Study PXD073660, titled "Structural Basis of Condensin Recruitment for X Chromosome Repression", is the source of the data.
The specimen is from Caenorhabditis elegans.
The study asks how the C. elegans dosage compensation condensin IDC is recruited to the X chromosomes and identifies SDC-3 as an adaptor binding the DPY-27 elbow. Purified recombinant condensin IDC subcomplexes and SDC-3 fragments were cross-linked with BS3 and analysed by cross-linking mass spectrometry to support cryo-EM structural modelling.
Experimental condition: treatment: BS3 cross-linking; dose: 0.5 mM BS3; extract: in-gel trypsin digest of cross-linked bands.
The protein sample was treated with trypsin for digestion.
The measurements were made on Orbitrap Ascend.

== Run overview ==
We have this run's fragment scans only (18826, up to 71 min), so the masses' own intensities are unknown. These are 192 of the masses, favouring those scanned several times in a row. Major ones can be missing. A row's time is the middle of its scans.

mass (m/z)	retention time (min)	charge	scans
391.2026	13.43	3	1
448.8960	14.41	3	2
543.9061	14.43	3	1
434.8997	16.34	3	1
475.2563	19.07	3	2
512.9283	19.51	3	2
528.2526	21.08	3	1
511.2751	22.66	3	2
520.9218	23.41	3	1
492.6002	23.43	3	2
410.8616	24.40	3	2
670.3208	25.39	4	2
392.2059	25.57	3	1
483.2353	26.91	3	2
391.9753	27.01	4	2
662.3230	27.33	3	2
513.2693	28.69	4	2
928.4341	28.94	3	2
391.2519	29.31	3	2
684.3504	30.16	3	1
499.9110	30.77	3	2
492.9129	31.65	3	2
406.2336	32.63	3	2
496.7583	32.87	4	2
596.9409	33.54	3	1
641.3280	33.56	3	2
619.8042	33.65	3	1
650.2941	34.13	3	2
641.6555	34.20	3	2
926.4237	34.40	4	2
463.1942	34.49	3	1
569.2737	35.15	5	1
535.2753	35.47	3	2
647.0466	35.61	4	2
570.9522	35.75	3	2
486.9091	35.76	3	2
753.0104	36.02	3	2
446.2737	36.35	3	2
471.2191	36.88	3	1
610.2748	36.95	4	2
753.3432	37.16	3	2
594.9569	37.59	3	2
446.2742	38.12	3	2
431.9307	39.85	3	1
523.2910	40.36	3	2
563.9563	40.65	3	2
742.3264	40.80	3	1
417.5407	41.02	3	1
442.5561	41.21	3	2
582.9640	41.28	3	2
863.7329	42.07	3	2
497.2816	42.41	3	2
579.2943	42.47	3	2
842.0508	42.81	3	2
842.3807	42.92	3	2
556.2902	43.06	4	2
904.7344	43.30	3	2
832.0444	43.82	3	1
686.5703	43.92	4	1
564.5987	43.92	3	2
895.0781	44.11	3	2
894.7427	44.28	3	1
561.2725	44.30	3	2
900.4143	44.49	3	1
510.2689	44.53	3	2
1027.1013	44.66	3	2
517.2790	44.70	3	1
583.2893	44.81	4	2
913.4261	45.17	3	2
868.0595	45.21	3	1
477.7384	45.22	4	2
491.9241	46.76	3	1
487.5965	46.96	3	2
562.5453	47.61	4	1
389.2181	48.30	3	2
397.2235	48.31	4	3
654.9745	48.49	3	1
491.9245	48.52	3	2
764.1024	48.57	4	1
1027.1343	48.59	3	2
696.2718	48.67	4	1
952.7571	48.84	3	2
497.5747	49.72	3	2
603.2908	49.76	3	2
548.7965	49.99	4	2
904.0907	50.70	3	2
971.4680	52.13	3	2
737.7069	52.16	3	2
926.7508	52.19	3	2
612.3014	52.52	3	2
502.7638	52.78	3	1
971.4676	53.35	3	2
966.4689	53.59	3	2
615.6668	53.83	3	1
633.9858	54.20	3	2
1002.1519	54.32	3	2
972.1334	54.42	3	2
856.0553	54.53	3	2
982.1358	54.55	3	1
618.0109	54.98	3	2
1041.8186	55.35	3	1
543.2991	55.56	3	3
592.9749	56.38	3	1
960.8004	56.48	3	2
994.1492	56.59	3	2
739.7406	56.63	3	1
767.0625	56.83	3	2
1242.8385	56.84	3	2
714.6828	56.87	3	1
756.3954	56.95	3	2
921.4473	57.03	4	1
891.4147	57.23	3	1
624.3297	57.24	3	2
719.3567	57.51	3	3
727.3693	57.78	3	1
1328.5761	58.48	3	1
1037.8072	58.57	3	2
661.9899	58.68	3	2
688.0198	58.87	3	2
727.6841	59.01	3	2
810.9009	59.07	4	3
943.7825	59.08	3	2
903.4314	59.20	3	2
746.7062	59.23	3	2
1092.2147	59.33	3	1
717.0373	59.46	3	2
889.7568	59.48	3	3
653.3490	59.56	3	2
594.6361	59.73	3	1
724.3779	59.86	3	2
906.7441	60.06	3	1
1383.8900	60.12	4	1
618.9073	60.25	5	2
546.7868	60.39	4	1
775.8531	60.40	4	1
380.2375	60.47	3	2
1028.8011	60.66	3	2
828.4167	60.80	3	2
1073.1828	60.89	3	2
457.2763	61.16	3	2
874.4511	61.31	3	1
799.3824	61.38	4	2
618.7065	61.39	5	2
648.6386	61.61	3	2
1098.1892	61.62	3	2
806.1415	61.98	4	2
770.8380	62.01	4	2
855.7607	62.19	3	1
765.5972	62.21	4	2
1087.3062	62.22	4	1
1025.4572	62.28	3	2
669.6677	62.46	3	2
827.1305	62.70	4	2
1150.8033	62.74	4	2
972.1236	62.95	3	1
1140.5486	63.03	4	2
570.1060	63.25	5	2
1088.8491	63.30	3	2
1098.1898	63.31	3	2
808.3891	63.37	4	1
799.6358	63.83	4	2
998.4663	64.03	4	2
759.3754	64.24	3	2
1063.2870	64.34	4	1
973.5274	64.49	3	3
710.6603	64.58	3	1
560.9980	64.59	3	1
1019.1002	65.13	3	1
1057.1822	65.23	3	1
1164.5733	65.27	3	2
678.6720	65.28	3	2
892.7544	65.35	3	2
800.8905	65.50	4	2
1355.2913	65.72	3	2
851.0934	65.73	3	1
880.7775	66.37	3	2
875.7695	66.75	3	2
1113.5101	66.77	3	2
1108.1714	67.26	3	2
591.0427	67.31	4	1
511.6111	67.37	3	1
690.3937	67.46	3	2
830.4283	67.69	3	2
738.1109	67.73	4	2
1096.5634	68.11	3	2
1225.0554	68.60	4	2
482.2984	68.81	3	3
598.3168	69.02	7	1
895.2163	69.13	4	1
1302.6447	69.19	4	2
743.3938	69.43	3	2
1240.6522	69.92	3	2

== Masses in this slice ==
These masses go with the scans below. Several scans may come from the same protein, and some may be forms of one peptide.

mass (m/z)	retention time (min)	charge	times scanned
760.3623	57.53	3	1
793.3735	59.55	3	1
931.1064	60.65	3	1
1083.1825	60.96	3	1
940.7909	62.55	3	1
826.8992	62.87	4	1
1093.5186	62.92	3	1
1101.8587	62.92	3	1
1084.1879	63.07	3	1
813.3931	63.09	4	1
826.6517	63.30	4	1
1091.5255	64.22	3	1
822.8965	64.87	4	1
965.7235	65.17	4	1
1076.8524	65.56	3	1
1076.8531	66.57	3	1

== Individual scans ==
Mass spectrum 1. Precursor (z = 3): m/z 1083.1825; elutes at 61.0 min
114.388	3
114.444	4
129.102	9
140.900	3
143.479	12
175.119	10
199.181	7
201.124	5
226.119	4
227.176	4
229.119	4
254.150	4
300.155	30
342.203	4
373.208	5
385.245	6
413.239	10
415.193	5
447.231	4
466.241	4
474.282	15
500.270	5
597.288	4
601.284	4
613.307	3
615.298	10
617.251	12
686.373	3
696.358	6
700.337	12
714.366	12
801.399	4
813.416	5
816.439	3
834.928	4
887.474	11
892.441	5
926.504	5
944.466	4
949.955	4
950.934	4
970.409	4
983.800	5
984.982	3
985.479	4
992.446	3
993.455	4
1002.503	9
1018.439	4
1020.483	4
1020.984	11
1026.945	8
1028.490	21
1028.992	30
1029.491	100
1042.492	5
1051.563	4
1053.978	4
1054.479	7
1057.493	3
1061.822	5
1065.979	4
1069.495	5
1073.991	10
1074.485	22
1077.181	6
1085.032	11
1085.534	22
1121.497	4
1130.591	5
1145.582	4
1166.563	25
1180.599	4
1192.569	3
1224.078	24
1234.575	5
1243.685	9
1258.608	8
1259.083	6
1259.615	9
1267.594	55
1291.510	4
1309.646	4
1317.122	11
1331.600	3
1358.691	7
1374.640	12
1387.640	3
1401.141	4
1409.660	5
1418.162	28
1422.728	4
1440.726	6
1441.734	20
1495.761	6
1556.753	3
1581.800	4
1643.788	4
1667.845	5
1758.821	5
Ions assigned: y1 = 175.119; y3 = 474.282; y6 = 816.439; y7 = 887.474; y8 = 1002.503; y9 = 1130.591; y10 = 1243.685; y12 = 1495.761; y14 = 1667.845; y17++ = 984.982; y18++ = 1028.490; y19++ = 1085.032; y20++ = 1166.563; y21++ = 1224.078; y22++ = 1267.594; y23++ = 1317.122; y24++ = 1374.640; y25++ = 1418.162; b3 = 300.155; b4 = 413.239; b5 = 500.270; b6 = 615.298; b7 = 714.366; b8 = 801.399; b11 = 1192.569; b26++ = 1387.640; y8-NH3 = 985.479; y22-NH3++ = 1259.083; b6-H2O = 597.288; b7-H2O = 696.358; a4 = 385.245; a7 = 686.373; parent-H2O+++ = 1077.181; int(LL-CO) = 199.181; int(LS) = 201.124; int(LL) = 227.176; int(DL) = 229.119; int(DLL) = 342.203; y18++ 13C = 1028.992; y19++ 13C = 1085.534
Peptide call: ADLLSDVSN(deam)YISADDTAHDLKDANIDWLR
Match probability: 0.99
Protein: Condensin complex subunit dpy-26 (dpy-26, G5EGE9)

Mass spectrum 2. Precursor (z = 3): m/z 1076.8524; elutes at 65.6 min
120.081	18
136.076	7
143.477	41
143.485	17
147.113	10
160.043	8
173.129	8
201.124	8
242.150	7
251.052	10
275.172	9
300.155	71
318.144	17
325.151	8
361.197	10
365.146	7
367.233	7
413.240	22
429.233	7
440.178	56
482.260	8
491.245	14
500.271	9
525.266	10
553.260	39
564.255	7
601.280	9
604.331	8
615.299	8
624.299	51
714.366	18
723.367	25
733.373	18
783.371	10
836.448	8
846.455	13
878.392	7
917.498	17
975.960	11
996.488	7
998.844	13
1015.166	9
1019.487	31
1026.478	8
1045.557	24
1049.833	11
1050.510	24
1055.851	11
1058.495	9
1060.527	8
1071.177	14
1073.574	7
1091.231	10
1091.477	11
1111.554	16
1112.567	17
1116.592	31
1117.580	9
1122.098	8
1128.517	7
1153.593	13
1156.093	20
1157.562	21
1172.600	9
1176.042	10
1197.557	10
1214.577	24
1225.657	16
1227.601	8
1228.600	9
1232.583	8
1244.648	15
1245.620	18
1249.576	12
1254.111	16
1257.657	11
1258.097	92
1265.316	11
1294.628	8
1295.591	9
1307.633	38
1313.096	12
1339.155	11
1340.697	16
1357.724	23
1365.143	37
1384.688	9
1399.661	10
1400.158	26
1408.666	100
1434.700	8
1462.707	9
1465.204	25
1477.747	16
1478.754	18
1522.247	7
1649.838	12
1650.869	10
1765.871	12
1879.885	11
Ions assigned: y10 = 1225.657; y11 = 1340.697; y12 = 1477.747; y14 = 1649.838; y16 = 1879.885; y17++ = 975.960; y18++ = 1019.487; y20++ = 1157.562; y21++ = 1214.577; y22++ = 1258.097; y23++ = 1307.633; y24++ = 1365.143; y25++ = 1408.666; y26++ = 1465.204; b3 = 300.155; b4 = 413.240; b5 = 500.271; b6 = 615.299; b7 = 714.366; y10-H2O++ = 604.331; y22-NH3++ = 1249.576; y25-H2O++ = 1399.661; y25-NH3++ = 1400.158; b5-H2O = 482.260; parent-NH3+++ = 1071.177; int(LS-CO) = 173.129; int(LS) = 201.124; int(SNY) = 365.146; int(DLLS) = 429.233; immonium Y = 136.076; y12 13C = 1478.754
Peptide call: ADLLSDVSNYISADDTAHDLKD(-h2o)ANIDWLR
Match probability: 0.40
Lower-ranked matches: ADLLSDVSNYISADDTAHDLKDANID(-h2o)WLR [0.40]
Protein: Condensin complex subunit dpy-26 (dpy-26, G5EGE9)

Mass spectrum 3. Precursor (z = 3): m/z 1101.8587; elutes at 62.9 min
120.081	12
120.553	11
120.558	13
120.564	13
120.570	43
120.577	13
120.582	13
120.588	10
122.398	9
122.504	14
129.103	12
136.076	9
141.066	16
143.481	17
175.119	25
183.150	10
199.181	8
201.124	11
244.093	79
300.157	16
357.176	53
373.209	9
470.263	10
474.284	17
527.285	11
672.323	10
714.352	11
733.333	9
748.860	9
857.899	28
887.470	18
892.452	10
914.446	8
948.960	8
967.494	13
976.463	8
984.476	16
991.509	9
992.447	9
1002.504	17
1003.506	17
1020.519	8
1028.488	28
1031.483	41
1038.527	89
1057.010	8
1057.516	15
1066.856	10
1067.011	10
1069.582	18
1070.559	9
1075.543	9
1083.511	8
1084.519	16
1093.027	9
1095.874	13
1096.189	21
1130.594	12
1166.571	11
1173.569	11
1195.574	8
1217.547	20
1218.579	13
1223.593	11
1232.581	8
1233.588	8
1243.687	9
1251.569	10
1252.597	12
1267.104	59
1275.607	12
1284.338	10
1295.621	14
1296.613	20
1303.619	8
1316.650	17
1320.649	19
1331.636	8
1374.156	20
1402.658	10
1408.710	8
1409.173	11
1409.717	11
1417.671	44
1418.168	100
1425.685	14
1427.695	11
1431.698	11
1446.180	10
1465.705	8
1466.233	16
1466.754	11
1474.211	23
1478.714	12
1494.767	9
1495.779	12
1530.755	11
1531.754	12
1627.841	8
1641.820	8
Ions assigned: y1 = 175.119; y3 = 474.284; y7 = 887.470; y8 = 1002.504; y9 = 1130.594; y10 = 1243.687; y12 = 1495.779; y18++ = 1028.488; y20++ = 1166.571; y21++ = 1223.593; y22++ = 1267.104; y23++ = 1316.650; y24++ = 1374.156; y25++ = 1417.671; y26++ = 1474.211; y27++ = 1530.755; b2 = 244.093; b3 = 357.176; b4 = 470.263; b6 = 672.323; y17-NH3++ = 976.463; y25-NH3++ = 1409.173; y26-NH3++ = 1465.705; parent-H2O+++ = 1095.874; parent-NH3+++ = 1096.189; immonium Y = 136.076; y8 13C = 1003.506; y25++ 13C = 1418.168
Peptide call: (cam)-ADLLSDVSNYISADDTAHDLKDANIDWLR
Match probability: 0.45
Lower-ranked matches: AD(cam)LLSDVSNYISADDTAHDLKDANIDWLR [0.25]
Protein: Condensin complex subunit dpy-26 (dpy-26, G5EGE9), if the peptide is right

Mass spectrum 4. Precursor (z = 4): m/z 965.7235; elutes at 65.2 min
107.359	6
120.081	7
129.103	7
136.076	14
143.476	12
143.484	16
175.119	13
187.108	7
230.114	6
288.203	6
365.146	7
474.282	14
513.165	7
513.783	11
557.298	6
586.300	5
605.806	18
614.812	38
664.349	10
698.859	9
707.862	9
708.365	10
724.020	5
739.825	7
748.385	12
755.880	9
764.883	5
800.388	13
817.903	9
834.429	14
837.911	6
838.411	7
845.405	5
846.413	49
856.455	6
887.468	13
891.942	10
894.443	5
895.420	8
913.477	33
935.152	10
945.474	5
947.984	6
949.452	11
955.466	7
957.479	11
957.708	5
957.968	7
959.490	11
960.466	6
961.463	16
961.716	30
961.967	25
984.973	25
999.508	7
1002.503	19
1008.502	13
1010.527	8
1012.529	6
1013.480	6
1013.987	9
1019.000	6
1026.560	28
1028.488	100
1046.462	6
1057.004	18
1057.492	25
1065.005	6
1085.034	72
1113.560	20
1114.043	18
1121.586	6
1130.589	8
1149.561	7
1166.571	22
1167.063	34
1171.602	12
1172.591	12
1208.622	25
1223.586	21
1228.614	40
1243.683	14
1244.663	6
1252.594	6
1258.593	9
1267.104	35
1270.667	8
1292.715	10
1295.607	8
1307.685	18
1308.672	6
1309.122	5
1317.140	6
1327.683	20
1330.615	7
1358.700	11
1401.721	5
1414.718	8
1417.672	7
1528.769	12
Ions assigned: y1 = 175.119; y2 = 288.203; y3 = 474.282; y7 = 887.468; y8 = 1002.503; y9 = 1130.589; y10 = 1243.683; y11 = 1358.700; y12++ = 748.385; y14++ = 834.429; y15++ = 891.942; y16++ = 949.452; y17++ = 984.973; y18++ = 1028.488; y19++ = 1085.034; y20++ = 1166.571; y21++ = 1223.586; y22++ = 1267.104; y25++ = 1417.672; y31+++ = 1172.591; b7 = 800.388; b8 = 913.477; b9 = 1026.560; b9++ = 513.783; b10++ = 557.298; b11 = 1228.614; b11++ = 614.812; b12 = 1327.683; b12++ = 664.349; b13 = 1414.718; b13++ = 707.862; b14 = 1528.769; b14++ = 764.883; b15++ = 846.413; b24++ = 1309.122; y9-NH3 = 1113.560; y22-NH3++ = 1258.593; b11-H2O++ = 605.806; b13-H2O++ = 698.859; b14-H2O++ = 755.880; b15-NH3++ = 837.911; b16-NH3++ = 894.443; parent-NH3++++ = 961.463; int(VS) = 187.108; int(SNY) = 365.146; immonium Y = 136.076; b13++ 13C = 708.365; b15-NH3++ 13C = 838.411; parent-NH3++++ 13C = 961.716; parent-NH3++++ 13C2 = 961.967; y20++ 13C = 1167.063
Peptide call: ATD(cam)LRADLLSDVSNYISADDTAHDLKDANIDWLR
Match probability: 0.20
Lower-ranked matches: ATDLRAD(cam)LLSDVSNYISADDTAHDLKDANIDWLR [0.15]; (cam)-ATDLRADLLSDVSNYISADDTAHDLKDANIDWLR [0.10]
Protein: Condensin complex subunit dpy-26 (dpy-26, G5EGE9), if the peptide is right

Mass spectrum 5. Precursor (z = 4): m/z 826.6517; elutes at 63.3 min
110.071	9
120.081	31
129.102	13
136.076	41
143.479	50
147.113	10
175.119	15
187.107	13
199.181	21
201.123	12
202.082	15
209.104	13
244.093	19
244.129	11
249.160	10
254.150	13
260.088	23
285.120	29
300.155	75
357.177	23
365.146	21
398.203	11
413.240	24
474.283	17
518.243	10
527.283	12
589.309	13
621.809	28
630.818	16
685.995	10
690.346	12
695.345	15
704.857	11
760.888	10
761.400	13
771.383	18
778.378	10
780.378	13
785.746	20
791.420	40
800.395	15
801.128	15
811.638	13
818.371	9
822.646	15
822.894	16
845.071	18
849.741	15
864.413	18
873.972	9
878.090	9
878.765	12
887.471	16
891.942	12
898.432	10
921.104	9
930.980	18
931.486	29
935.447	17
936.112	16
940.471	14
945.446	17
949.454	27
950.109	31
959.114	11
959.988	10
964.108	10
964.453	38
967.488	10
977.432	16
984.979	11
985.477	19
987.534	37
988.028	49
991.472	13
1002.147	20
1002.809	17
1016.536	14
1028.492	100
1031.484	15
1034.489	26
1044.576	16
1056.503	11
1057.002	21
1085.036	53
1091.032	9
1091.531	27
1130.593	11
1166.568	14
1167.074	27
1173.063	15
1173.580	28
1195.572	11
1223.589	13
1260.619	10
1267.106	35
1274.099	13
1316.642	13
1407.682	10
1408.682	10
Ions assigned: y1 = 175.119; y3 = 474.283; y4 = 589.309; y7 = 887.471; y9 = 1130.593; y15++ = 891.942; y16++ = 949.454; y17++ = 984.979; y18++ = 1028.492; y18+++ = 685.995; y19++ = 1085.036; y20++ = 1166.568; y21++ = 1223.589; y22++ = 1267.106; y22+++ = 845.071; y23++ = 1316.642; y23+++ = 878.090; y24+++ = 935.447; y25+++ = 964.453; y26+++ = 1002.147; b3 = 300.155; b4 = 413.240; b7 = 771.383; y8-NH3 = 985.477; int(SNY) = 365.146; immonium H = 110.071; immonium Y = 136.076; y20++ 13C = 1167.074
Peptide call: ADLLSD(cam)VSNYISADDTAHDLKDANIDWLR
Match probability: 0.35
Lower-ranked matches: AD(cam)LLSDVSNYISADDTAHDLKDANIDWLR [0.25]; (cam)-ADLLSDVSNYISADDTAHDLKDANIDWLR [0.15]
Protein: Condensin complex subunit dpy-26 (dpy-26, G5EGE9), if the peptide is right

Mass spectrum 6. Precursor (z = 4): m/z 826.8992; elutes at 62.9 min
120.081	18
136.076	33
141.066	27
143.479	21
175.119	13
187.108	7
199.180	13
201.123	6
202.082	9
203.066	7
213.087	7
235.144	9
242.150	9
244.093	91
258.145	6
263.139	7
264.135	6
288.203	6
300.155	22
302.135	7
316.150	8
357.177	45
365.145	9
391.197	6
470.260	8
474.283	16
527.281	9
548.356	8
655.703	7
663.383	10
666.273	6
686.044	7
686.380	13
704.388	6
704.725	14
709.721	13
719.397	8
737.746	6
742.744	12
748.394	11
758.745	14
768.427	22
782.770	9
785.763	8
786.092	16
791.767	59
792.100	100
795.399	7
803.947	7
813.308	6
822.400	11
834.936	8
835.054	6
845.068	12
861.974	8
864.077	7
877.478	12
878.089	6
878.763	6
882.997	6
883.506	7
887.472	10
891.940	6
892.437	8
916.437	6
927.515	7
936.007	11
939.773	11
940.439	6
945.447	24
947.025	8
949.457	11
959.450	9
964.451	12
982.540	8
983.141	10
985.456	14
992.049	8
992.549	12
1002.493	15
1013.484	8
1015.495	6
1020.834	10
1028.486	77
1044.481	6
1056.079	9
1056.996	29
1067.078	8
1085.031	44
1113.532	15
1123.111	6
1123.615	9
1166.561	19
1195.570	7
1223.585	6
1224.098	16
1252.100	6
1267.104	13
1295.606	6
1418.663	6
Ions assigned: none
Peptide call: no peptide assigned

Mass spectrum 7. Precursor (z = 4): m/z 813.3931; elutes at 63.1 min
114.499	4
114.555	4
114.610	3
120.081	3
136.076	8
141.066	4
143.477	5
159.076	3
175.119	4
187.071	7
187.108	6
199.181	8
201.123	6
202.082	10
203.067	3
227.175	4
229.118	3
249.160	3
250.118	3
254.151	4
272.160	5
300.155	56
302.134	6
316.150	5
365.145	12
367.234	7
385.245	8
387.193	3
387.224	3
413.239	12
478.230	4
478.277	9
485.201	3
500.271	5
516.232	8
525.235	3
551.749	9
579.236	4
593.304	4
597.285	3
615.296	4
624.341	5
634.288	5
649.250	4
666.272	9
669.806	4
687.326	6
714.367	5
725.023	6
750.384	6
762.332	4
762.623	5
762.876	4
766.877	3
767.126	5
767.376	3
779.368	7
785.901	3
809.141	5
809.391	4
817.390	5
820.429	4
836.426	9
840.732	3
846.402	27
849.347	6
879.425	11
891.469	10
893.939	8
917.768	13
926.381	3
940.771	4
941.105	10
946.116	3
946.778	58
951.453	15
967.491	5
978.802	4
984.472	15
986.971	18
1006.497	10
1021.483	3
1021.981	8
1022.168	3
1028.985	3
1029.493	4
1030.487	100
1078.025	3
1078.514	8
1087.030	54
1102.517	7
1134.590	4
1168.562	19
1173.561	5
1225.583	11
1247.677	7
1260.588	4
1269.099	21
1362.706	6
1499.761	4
Relative to scan 1, this peptide measures about 3.02 Da heavier. Shared peaks include scan 1's b3, b4, b5, b6, b7 and y1. Shifted by that mass, divided by the ion's charge: that scan's y21++ to 1225.583, y22++ to 1269.099.
Ions assigned: y1 = 175.119; y3 = 478.277; y4 = 593.304; y6 = 820.429; y7 = 891.469; y8 = 1006.497; y9 = 1134.590; y10 = 1247.677; y10++ = 624.341; y11 = 1362.706; y12 = 1499.761; y12++ = 750.384; y13++ = 785.901; y14++ = 836.426; y15++ = 893.939; y16++ = 951.453; y17++ = 986.971; y18++ = 1030.487; y18+++ = 687.326; y19++ = 1087.030; y19+++ = 725.023; y20++ = 1168.562; y21++ = 1225.583; y21+++ = 817.390; y22++ = 1269.099; y22+++ = 846.402; y23+++ = 879.425; y24+++ = 917.768; y25+++ = 946.778; y26+++ = 984.472; y27+++ = 1022.168; y27++++ = 766.877; b2 = 187.071; b3 = 300.155; b4 = 413.239; b5 = 500.271; b6 = 615.296; b7 = 714.367; b10 = 1078.514; y18-H2O++ = 1021.483; y18-NH3++ = 1021.981; y19-H2O++ = 1078.025; b6-H2O = 597.285; a2 = 159.076; a3 = 272.160; a4 = 385.245; parent-NH3++++ = 809.141; int(VS) = 187.108; int(LL-CO) = 199.181; int(LS) = 201.123; int(SN) = 202.082; int(SD) = 203.067; int(LL) = 227.175; int(DL) = 229.118; int(SDV) = 302.134; int(LSD) = 316.150; int(SNY) = 365.145; int(SNYI) = 478.230; immonium Y = 136.076; y27++++ 13C = 767.126; y27++++ 13C2 = 767.376; parent-NH3++++ 13C = 809.391
Peptide call: ADLLSDVSNYISADDTAHDLKDANIDW(kyn)LR
Match probability: 0.85
Protein: Condensin complex subunit dpy-26 (dpy-26, G5EGE9)

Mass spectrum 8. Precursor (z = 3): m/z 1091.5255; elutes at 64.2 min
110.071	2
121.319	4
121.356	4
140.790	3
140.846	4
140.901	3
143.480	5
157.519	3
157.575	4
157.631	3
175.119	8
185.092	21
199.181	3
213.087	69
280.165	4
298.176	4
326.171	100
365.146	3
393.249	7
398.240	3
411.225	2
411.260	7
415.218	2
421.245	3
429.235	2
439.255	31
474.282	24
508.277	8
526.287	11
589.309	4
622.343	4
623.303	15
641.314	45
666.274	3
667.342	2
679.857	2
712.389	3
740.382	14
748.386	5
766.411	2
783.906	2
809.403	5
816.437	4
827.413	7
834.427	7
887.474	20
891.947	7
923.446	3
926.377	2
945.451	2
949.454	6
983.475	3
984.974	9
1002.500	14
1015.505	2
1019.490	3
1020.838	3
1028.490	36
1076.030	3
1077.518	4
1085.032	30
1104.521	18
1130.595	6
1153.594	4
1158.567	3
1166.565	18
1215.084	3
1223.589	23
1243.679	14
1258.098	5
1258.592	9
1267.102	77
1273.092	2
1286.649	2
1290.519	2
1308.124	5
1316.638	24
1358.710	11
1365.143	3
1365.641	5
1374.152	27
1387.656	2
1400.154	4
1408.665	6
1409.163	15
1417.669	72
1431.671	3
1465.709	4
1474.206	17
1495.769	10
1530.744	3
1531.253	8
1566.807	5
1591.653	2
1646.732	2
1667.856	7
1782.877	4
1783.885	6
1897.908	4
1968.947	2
Against scan 1, this peptide measures about 25.03 Da heavier. Recurring here: scan 1's y9, y10, y12, y14, y17++, y18++, y19++ and y20++. Moved by the same mass, divided by the ion's charge: that scan's b26++ to 1400.154.
Ions assigned: y1 = 175.119; y3 = 474.282; y4 = 589.309; y6 = 816.437; y7 = 887.474; y8 = 1002.500; y9 = 1130.595; y10 = 1243.679; y10++ = 622.343; y11 = 1358.710; y11++ = 679.857; y12 = 1495.769; y12++ = 748.386; y13 = 1566.807; y13++ = 783.906; y14 = 1667.856; y14++ = 834.427; y15 = 1782.877; y15++ = 891.947; y16 = 1897.908; y16++ = 949.454; y17 = 1968.947; y17++ = 984.974; y18++ = 1028.490; y19++ = 1085.032; y20++ = 1166.565; y21++ = 1223.589; y22++ = 1267.102; y23++ = 1316.638; y24++ = 1374.152; y25++ = 1417.669; y26++ = 1474.206; y27++ = 1530.744; y27+++ = 1020.838; b2 = 213.087; b3 = 326.171; b4 = 439.255; b5 = 526.287; b6 = 641.314; b7 = 740.382; b8 = 827.413; b10 = 1104.521; b26++ = 1400.154; y18-H2O++ = 1019.490; y19-H2O++ = 1076.030; y22-H2O++ = 1258.098; y22-NH3++ = 1258.592; y23-NH3++ = 1308.124; y24-H2O++ = 1365.143; y24-NH3++ = 1365.641; y25-H2O++ = 1408.665; y25-NH3++ = 1409.163; b4-H2O = 421.245; b5-H2O = 508.277; b6-H2O = 623.303; b8-H2O = 809.403; b9-H2O = 923.446; a2 = 185.092; a3 = 298.176; a4 = 411.260; a7 = 712.389; int(SNY) = 365.146; int(LSDV) = 415.218; int(DLLS) = 429.235; immonium H = 110.071; y27++ 13C = 1531.253; y15 13C = 1783.885
Peptide call: (+26)-ADLLSDVSNYISADDTAHDLKDANIDWLR
Match probability: 0.90
Protein: Condensin complex subunit dpy-26 (dpy-26, G5EGE9)

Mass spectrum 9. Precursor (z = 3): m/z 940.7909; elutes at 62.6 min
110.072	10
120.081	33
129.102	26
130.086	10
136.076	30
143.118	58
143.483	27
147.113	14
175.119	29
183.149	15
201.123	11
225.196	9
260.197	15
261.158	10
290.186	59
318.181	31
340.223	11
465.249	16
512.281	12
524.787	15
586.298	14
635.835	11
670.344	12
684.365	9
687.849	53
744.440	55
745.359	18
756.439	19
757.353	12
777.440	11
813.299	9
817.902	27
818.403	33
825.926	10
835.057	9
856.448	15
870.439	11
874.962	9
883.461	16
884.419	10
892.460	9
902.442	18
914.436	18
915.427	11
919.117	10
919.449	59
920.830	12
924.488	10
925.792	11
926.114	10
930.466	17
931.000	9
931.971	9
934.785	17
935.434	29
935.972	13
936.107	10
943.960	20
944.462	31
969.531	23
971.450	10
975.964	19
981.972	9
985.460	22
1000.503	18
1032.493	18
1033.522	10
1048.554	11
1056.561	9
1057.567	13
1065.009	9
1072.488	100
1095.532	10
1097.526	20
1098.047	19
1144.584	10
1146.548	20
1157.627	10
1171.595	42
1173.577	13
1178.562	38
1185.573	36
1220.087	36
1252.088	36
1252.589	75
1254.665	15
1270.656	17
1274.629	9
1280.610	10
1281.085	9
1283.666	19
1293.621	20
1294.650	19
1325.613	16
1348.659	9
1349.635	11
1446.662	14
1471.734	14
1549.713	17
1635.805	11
Ions assigned: y1 = 147.113; y2 = 260.197; y4 = 512.281; y6 = 684.365; y9 = 985.460; y10 = 1072.488; y11 = 1185.573; y14 = 1549.713; b8 = 856.448; b9 = 969.531; b10 = 1056.561; b11 = 1171.595; b11++ = 586.298; b12 = 1270.656; b12++ = 635.835; b14 = 1471.734; b15++ = 817.902; b24++ = 1280.610; y1-H2O = 129.102; y1-NH3 = 130.086; b13-H2O++ = 670.344; b18-H2O++ = 944.462; parent-NH3+++ = 934.785; immonium H = 110.072; immonium Y = 136.076; b15++ 13C = 818.403; b10 13C = 1057.567
Peptide call: ATDLRADLLSDVSNYISADDTAHDLK selected as M+1
Match probability: 0.80
Protein: Condensin complex subunit dpy-26 (dpy-26, G5EGE9), if the peptide is right

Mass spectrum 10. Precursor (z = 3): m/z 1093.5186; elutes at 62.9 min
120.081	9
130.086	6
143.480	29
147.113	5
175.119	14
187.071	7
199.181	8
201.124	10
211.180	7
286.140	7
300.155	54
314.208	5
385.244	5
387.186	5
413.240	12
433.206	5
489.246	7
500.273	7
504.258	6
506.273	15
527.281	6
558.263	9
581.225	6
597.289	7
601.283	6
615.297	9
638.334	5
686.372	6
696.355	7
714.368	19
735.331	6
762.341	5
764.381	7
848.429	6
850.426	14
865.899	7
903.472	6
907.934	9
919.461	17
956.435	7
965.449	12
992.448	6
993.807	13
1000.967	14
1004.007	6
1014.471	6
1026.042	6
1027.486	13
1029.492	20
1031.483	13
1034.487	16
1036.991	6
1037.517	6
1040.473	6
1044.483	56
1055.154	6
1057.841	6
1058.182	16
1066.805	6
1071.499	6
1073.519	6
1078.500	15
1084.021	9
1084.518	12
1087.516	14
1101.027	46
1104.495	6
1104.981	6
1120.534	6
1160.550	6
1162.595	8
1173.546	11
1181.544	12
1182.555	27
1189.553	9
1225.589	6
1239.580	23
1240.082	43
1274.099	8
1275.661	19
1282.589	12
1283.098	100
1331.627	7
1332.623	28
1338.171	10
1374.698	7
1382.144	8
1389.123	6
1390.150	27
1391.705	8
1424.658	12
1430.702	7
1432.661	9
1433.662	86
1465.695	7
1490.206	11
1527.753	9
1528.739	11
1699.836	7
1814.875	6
Against scan 7, the neutral mass is about 27.99 Da heavier. Shared peaks include scan 7's b2, b3, b4, b5, b6, b7, b10 and y1. Moved by the same mass: scan 7's y3 to 506.273, y6 to 848.429, y7 to 919.461, y8 to 1034.487, y9 to 1162.595.
Ions assigned: y1 = 175.119; y3 = 506.273; y6 = 848.429; y7 = 919.461; y8 = 1034.487; y9 = 1162.595; y10 = 1275.661; y10++ = 638.334; y12 = 1527.753; y12++ = 764.381; y14 = 1699.836; y14++ = 850.426; y15 = 1814.875; y15++ = 907.934; y16++ = 965.449; y17++ = 1000.967; y18++ = 1044.483; y19++ = 1101.027; y20++ = 1182.555; y21++ = 1239.580; y22++ = 1283.098; y23++ = 1332.623; y24++ = 1390.150; y25++ = 1433.662; y26++ = 1490.206; y26+++ = 993.807; b2 = 187.071; b3 = 300.155; b4 = 413.240; b5 = 500.273; b6 = 615.297; b7 = 714.368; b10 = 1078.500; y3-NH3 = 489.246; y16-H2O++ = 956.435; y17-NH3++ = 992.448; y20-H2O++ = 1173.546; y22-H2O++ = 1274.099; y25-H2O++ = 1424.658; b6-H2O = 597.289; b7-H2O = 696.355; a4 = 385.244; a7 = 686.372; parent-H2O+++ = 1087.516; int(LS) = 201.124; int(LLS) = 314.208; int(ISAD) = 387.186; y21++ 13C = 1240.082
Peptide call: ADLLSDVSNYISADDTAHDLKDANIDW(diox)LR
Match probability: 0.90
Protein: Condensin complex subunit dpy-26 (dpy-26, G5EGE9)

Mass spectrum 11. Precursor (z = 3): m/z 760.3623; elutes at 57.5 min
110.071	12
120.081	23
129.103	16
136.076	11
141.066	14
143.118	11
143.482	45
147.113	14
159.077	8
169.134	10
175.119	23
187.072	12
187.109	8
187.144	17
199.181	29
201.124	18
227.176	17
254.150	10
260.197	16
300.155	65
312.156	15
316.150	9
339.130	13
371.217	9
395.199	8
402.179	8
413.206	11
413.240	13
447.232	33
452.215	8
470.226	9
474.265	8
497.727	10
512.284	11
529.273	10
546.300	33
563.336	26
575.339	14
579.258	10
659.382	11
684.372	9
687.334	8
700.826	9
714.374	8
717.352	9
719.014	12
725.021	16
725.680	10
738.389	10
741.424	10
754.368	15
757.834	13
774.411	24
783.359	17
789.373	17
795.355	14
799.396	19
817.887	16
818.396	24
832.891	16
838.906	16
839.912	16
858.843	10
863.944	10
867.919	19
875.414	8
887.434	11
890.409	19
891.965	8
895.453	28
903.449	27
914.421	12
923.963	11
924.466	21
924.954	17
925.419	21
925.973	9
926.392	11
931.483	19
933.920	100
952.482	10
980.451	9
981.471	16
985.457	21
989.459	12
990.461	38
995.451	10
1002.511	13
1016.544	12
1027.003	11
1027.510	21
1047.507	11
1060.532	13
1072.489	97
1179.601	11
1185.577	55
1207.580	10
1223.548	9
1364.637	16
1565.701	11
Ions assigned: none
Peptide call: no reliable match

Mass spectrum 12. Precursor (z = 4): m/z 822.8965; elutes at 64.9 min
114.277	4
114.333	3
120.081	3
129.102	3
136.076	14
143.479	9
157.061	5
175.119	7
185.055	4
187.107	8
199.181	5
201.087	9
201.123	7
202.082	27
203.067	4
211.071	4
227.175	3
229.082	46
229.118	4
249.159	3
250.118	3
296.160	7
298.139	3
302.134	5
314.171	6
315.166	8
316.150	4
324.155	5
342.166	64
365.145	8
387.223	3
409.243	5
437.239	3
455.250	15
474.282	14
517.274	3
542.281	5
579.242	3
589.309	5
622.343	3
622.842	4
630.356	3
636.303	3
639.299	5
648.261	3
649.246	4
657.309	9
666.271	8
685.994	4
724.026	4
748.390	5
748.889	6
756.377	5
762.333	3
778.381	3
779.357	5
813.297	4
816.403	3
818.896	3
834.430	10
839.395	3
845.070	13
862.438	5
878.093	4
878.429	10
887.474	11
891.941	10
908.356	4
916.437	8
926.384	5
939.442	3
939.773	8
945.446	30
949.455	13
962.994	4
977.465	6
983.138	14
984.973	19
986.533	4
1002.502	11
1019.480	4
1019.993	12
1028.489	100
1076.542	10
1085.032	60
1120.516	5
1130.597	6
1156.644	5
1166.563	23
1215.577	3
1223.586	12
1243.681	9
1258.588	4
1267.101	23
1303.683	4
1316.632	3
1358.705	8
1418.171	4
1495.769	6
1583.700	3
Against scan 8, this peptide measures about 16.00 Da heavier. The peaks in common include that scan's y16++, y17++, y18++, y19++, y20++, y21++, y22++ and y23++. Moved by the same mass: that scan's b2 to 229.082, b3 to 342.166, b4 to 455.250, b5 to 542.281, b6 to 657.309.
Ions assigned: y1 = 175.119; y3 = 474.282; y4 = 589.309; y7 = 887.474; y8 = 1002.502; y9 = 1130.597; y10 = 1243.681; y10++ = 622.343; y11 = 1358.705; y12 = 1495.769; y12++ = 748.390; y14++ = 834.430; y15++ = 891.941; y16++ = 949.455; y17++ = 984.973; y18++ = 1028.489; y18+++ = 685.994; y19++ = 1085.032; y20++ = 1166.563; y21++ = 1223.586; y22++ = 1267.101; y22+++ = 845.070; y23++ = 1316.632; y23+++ = 878.093; y24+++ = 916.437; y25+++ = 945.446; y26+++ = 983.138; b2 = 229.082; b3 = 342.166; b4 = 455.250; b5 = 542.281; b6 = 657.309; b7 = 756.377; b10 = 1120.516; y18-H2O++ = 1019.480; y22-NH3++ = 1258.588; b2-H2O = 211.071; b3-H2O = 324.155; b4-H2O = 437.239; b6-H2O = 639.299; b9-H2O = 939.442; a2 = 201.087; a3 = 314.171; int(SD-H2O) = 185.055; int(VS) = 187.107; int(LL-CO) = 199.181; int(LS) = 201.123; int(SN) = 202.082; int(SD) = 203.067; int(LL) = 227.175; int(DL) = 229.118; int(LSD-H2O) = 298.139; int(SDV) = 302.134; int(KDA) = 315.166; int(LSD) = 316.150; int(SNY) = 365.145; immonium Y = 136.076; y10++ 13C = 622.842; y12++ 13C = 748.889; y23+++ 13C = 878.429
Peptide call: (ac)-ADLLSDVSNYISADDTAHDLKDANIDWLR
Match probability: 0.90
Protein: Condensin complex subunit dpy-26 (dpy-26, G5EGE9)

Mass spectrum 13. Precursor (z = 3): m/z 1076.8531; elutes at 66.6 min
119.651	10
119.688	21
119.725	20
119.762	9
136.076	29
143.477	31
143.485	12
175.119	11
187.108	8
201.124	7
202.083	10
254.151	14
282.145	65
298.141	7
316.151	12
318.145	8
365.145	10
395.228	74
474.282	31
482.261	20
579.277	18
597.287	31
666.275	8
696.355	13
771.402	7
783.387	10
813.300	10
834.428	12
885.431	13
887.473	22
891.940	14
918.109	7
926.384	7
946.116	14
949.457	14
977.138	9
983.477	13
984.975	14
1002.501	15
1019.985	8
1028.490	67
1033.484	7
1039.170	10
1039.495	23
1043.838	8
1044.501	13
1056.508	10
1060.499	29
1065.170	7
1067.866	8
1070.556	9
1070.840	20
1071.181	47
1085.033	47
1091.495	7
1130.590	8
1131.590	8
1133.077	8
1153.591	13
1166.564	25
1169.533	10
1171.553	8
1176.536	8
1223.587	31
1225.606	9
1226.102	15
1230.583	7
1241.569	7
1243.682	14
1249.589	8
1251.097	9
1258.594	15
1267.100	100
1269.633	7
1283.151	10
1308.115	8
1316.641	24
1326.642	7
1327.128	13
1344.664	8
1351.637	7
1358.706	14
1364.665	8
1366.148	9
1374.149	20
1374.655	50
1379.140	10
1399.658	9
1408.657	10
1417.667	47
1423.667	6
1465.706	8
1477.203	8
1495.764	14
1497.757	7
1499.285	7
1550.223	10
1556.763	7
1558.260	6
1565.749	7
Relative to scan 1, this peptide measures about 18.99 Da lighter. The peaks in common include scan 1's y8, y9, y10, y12, y17++, y18++, y19++ and y20++.
Ions assigned: y1 = 175.119; y3 = 474.282; y7 = 887.473; y8 = 1002.501; y9 = 1130.590; y10 = 1243.682; y11 = 1358.706; y12 = 1495.764; y14++ = 834.428; y15++ = 891.940; y16++ = 949.457; y17++ = 984.975; y18++ = 1028.490; y19++ = 1085.033; y20++ = 1166.564; y21++ = 1223.587; y22++ = 1267.100; y23++ = 1316.641; y24++ = 1374.149; y25++ = 1417.667; b3 = 282.145; b4 = 395.228; b5 = 482.261; b6 = 597.287; b7 = 696.355; b8 = 783.387; b10 = 1060.499; b22++ = 1171.553; y18-NH3++ = 1019.985; y22-NH3++ = 1258.594; y23-NH3++ = 1308.115; y25-H2O++ = 1408.657; y26-NH3++ = 1465.706; b6-H2O = 579.277; a3 = 254.151; parent-H2O+++ = 1070.840; parent-NH3+++ = 1071.181; int(VS) = 187.108; int(LS) = 201.124; int(SN) = 202.083; int(LSD-H2O) = 298.141; int(LSD) = 316.151; int(SNY) = 365.145; immonium Y = 136.076; y9 13C = 1131.590; y24++ 13C = 1374.655
Peptide call: AD(-h2o)LLSDVSNYISADDTAHDLKDANIDWLR
Match probability: 0.85
Protein: Condensin complex subunit dpy-26 (dpy-26, G5EGE9)

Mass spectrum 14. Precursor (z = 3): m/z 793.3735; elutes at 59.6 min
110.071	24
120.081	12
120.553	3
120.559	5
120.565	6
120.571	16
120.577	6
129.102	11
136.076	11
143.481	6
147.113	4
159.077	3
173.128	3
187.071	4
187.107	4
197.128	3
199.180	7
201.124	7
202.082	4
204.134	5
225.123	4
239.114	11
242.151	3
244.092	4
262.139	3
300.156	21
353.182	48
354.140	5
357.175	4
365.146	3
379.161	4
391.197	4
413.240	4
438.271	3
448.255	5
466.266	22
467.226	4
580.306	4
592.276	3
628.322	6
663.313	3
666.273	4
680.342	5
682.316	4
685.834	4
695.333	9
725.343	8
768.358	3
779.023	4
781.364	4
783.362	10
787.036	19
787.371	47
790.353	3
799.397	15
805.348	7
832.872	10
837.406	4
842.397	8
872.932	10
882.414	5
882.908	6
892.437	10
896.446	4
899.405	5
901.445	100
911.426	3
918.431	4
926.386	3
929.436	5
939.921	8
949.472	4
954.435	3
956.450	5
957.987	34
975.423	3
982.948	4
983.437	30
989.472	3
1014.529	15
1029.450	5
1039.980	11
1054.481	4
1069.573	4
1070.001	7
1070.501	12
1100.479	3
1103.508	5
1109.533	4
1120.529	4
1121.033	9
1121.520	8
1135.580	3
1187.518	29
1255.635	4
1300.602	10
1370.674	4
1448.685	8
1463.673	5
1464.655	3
Compared with scan 1, this peptide measures about 869.43 Da lighter. The peaks in common include scan 1's b3 and b4. Shifted by that mass, divided by the ion's charge: that scan's y22++ to 832.872 (y15++ here), y23++ to 882.414 (y16++ here), y24++ to 939.921 (y17++ here), y25++ to 983.437 (y18++ here).
Ions assigned: y2 = 262.139; y7 = 799.397; y9 = 1029.450; y10 = 1100.479; y11 = 1187.518; y12 = 1300.602; y13 = 1463.673; y15++ = 832.872; y16++ = 882.414; y17++ = 939.921; y18++ = 983.437; y19++ = 1039.980; b2 = 187.071; b3 = 300.156; b4 = 413.240; y6-H2O = 680.342; y7-H2O++ = 391.197; a2 = 159.077; parent-H2O+++ = 787.371; int(SNY) = 365.146; immonium H = 110.071; immonium Y = 136.076; y16++ 13C = 882.908
Peptide call: ADLLSDVSNYISADDTAHDLKD
Match probability: 0.99
Protein: Condensin complex subunit dpy-26 (dpy-26, G5EGE9)

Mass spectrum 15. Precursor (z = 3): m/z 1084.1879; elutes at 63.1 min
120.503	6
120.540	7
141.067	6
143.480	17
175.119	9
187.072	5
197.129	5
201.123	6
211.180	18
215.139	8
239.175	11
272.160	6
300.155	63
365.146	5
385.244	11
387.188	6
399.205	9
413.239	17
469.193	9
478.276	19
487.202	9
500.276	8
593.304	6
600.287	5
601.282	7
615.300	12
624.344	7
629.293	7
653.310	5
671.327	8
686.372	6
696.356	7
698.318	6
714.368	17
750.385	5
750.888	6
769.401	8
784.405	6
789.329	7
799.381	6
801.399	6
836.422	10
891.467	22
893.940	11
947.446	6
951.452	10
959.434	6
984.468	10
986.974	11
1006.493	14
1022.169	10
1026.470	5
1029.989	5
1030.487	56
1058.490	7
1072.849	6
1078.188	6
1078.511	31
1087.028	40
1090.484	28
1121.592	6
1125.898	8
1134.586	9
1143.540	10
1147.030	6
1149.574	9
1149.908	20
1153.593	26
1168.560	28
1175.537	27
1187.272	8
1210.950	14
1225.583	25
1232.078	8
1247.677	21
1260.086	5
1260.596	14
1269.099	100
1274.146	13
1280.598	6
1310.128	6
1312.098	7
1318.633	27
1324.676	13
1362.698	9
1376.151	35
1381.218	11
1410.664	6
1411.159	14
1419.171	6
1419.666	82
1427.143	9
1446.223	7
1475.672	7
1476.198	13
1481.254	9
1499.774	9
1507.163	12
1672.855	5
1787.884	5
Same neutral mass as scan 7, at another charge and at about the same time. Recurring here: scan 7's y17++, y18++, y19++, y20++, y21++, y22++, y26+++ and y27+++.
Ions assigned: y1 = 175.119; y3 = 478.276; y4 = 593.304; y7 = 891.467; y8 = 1006.493; y9 = 1134.586; y10 = 1247.677; y10++ = 624.344; y11 = 1362.698; y12 = 1499.774; y12++ = 750.385; y14++ = 836.422; y15++ = 893.940; y16++ = 951.452; y17++ = 986.974; y18++ = 1030.487; y19++ = 1087.028; y20++ = 1168.560; y21++ = 1225.583; y22++ = 1269.099; y23++ = 1318.633; y24++ = 1376.151; y25++ = 1419.666; y26++ = 1476.198; y26+++ = 984.468; y27+++ = 1022.169; b2 = 187.072; b3 = 300.155; b4 = 413.239; b5 = 500.276; b6 = 615.300; b7 = 714.368; b8 = 801.399; b10 = 1078.511; y22-H2O++ = 1260.086; y23-NH3++ = 1310.128; y25-H2O++ = 1410.664; y25-NH3++ = 1411.159; b7-H2O = 696.356; a3 = 272.160; a4 = 385.244; a7 = 686.372; parent-H2O+++ = 1078.188; int(LS) = 201.123; int(SNY) = 365.146; int(ISAD) = 387.188; y12++ 13C = 750.888; y22-H2O++ 13C = 1260.596
Peptide call: ADLLSDVSNYISADDTAHDLKDANIDW(kyn)LR
Match probability: 0.85
Protein: Condensin complex subunit dpy-26 (dpy-26, G5EGE9)

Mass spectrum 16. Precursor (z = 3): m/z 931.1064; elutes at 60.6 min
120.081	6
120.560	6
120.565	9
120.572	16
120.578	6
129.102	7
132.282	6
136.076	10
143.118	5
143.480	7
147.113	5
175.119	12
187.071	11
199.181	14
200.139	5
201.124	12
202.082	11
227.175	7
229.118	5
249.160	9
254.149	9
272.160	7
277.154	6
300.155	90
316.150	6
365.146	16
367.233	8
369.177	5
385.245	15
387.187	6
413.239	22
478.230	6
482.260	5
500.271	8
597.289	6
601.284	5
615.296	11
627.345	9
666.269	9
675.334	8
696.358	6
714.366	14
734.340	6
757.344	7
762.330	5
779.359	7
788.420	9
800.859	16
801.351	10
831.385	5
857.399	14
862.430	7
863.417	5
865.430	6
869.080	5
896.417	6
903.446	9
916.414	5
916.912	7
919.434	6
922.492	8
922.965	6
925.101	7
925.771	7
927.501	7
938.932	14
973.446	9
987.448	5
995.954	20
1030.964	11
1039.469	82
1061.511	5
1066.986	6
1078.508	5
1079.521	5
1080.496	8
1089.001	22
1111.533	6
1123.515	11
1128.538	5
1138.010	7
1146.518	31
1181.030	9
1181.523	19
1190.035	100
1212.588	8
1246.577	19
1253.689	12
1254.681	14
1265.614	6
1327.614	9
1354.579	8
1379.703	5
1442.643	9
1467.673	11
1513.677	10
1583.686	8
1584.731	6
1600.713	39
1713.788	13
Against scan 14, this peptide measures about 413.20 Da heavier. The peaks in common include that scan's b2, b3 and b4. Shifted by that mass: scan 14's y2 to 675.334 (y6 here), y7 to 1212.588 (y11 here), y9 to 1442.643 (y13 here), y10 to 1513.677 (y14 here), y11 to 1600.713 (y15 here).
Ions assigned: y6 = 675.334; y7 = 788.420; y8 = 903.446; y10 = 1111.533; y11 = 1212.588; y12 = 1327.614; y13 = 1442.643; y14 = 1513.677; y14++ = 757.344; y15 = 1600.713; y15++ = 800.859; y16 = 1713.788; y16++ = 857.399; y17++ = 938.932; y18++ = 995.954; y19++ = 1039.469; y20++ = 1089.001; y21++ = 1146.518; y22++ = 1190.035; y23++ = 1246.577; y23+++ = 831.385; y24+++ = 869.080; b2 = 187.071; b3 = 300.155; b4 = 413.239; b5 = 500.271; b6 = 615.296; b7 = 714.366; b10 = 1078.508; y2-H2O = 229.118; y15-NH3 = 1583.686; y18-NH3++ = 987.448; y19-NH3++ = 1030.964; y20-NH3++ = 1080.496; y21-NH3++ = 1138.010; y22-H2O++ = 1181.030; y22-NH3++ = 1181.523; b5-H2O = 482.260; b6-H2O = 597.289; b7-H2O = 696.358; a3 = 272.160; a4 = 385.245; parent-H2O+++ = 925.101; int(LL-CO) = 199.181; int(LS) = 201.124; int(SN) = 202.082; int(LL) = 227.175; int(YI-CO) = 249.160; int(YI) = 277.154; int(LSD) = 316.150; int(SNY) = 365.146; int(ISAD) = 387.187; int(SNYI) = 478.230; immonium Y = 136.076; b10 13C = 1079.521
Peptide call: ADLLSDVSNYISADDTAHDLKDANID
Match probability: 0.99
Protein: Condensin complex subunit dpy-26 (dpy-26, G5EGE9)

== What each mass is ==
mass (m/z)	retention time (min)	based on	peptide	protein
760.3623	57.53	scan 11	unknown	-
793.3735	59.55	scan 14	ADLLSDVSNYISADDTAHDLKD	dpy-26
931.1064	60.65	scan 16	ADLLSDVSNYISADDTAHDLKDANID	dpy-26
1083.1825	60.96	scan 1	ADLLSDVSN(deam)YISADDTAHDLKDANIDWLR	dpy-26
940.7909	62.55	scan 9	ATDLRADLLSDVSNYISADDTAHDLK selected as M+1 (uncertain)	dpy-26, if the peptide is right
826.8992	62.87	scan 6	unknown	-
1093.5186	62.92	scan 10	ADLLSDVSNYISADDTAHDLKDANIDW(diox)LR	dpy-26
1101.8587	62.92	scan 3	(cam)-ADLLSDVSNYISADDTAHDLKDANIDWLR (only a guess)	dpy-26, if the peptide is right
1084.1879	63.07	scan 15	ADLLSDVSNYISADDTAHDLKDANIDW(kyn)LR	dpy-26
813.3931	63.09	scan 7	ADLLSDVSNYISADDTAHDLKDANIDW(kyn)LR	dpy-26
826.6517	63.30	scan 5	ADLLSD(cam)VSNYISADDTAHDLKDANIDWLR (only a guess)	dpy-26, if the peptide is right
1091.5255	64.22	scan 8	(+26)-ADLLSDVSNYISADDTAHDLKDANIDWLR	dpy-26
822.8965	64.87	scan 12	(ac)-ADLLSDVSNYISADDTAHDLKDANIDWLR	dpy-26
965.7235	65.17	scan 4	ATD(cam)LRADLLSDVSNYISADDTAHDLKDANIDWLR (only a guess)	dpy-26, if the peptide is right
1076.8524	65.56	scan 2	ADLLSDVSNYISADDTAHDLKD(-h2o)ANIDWLR (site uncertain)	dpy-26
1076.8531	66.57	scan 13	AD(-h2o)LLSDVSNYISADDTAHDLKDANIDWLR	dpy-26

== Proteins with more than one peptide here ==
- Scans 1, 2, 7, 8, 10, 12, 13, 14, 15 and 16: 3 peptides of Condensin complex subunit dpy-26 (dpy-26, G5EGE9). These scans cover residues 235-263 of its 1263 residues. Scans 3, 4, 5 and 9 may belong here too.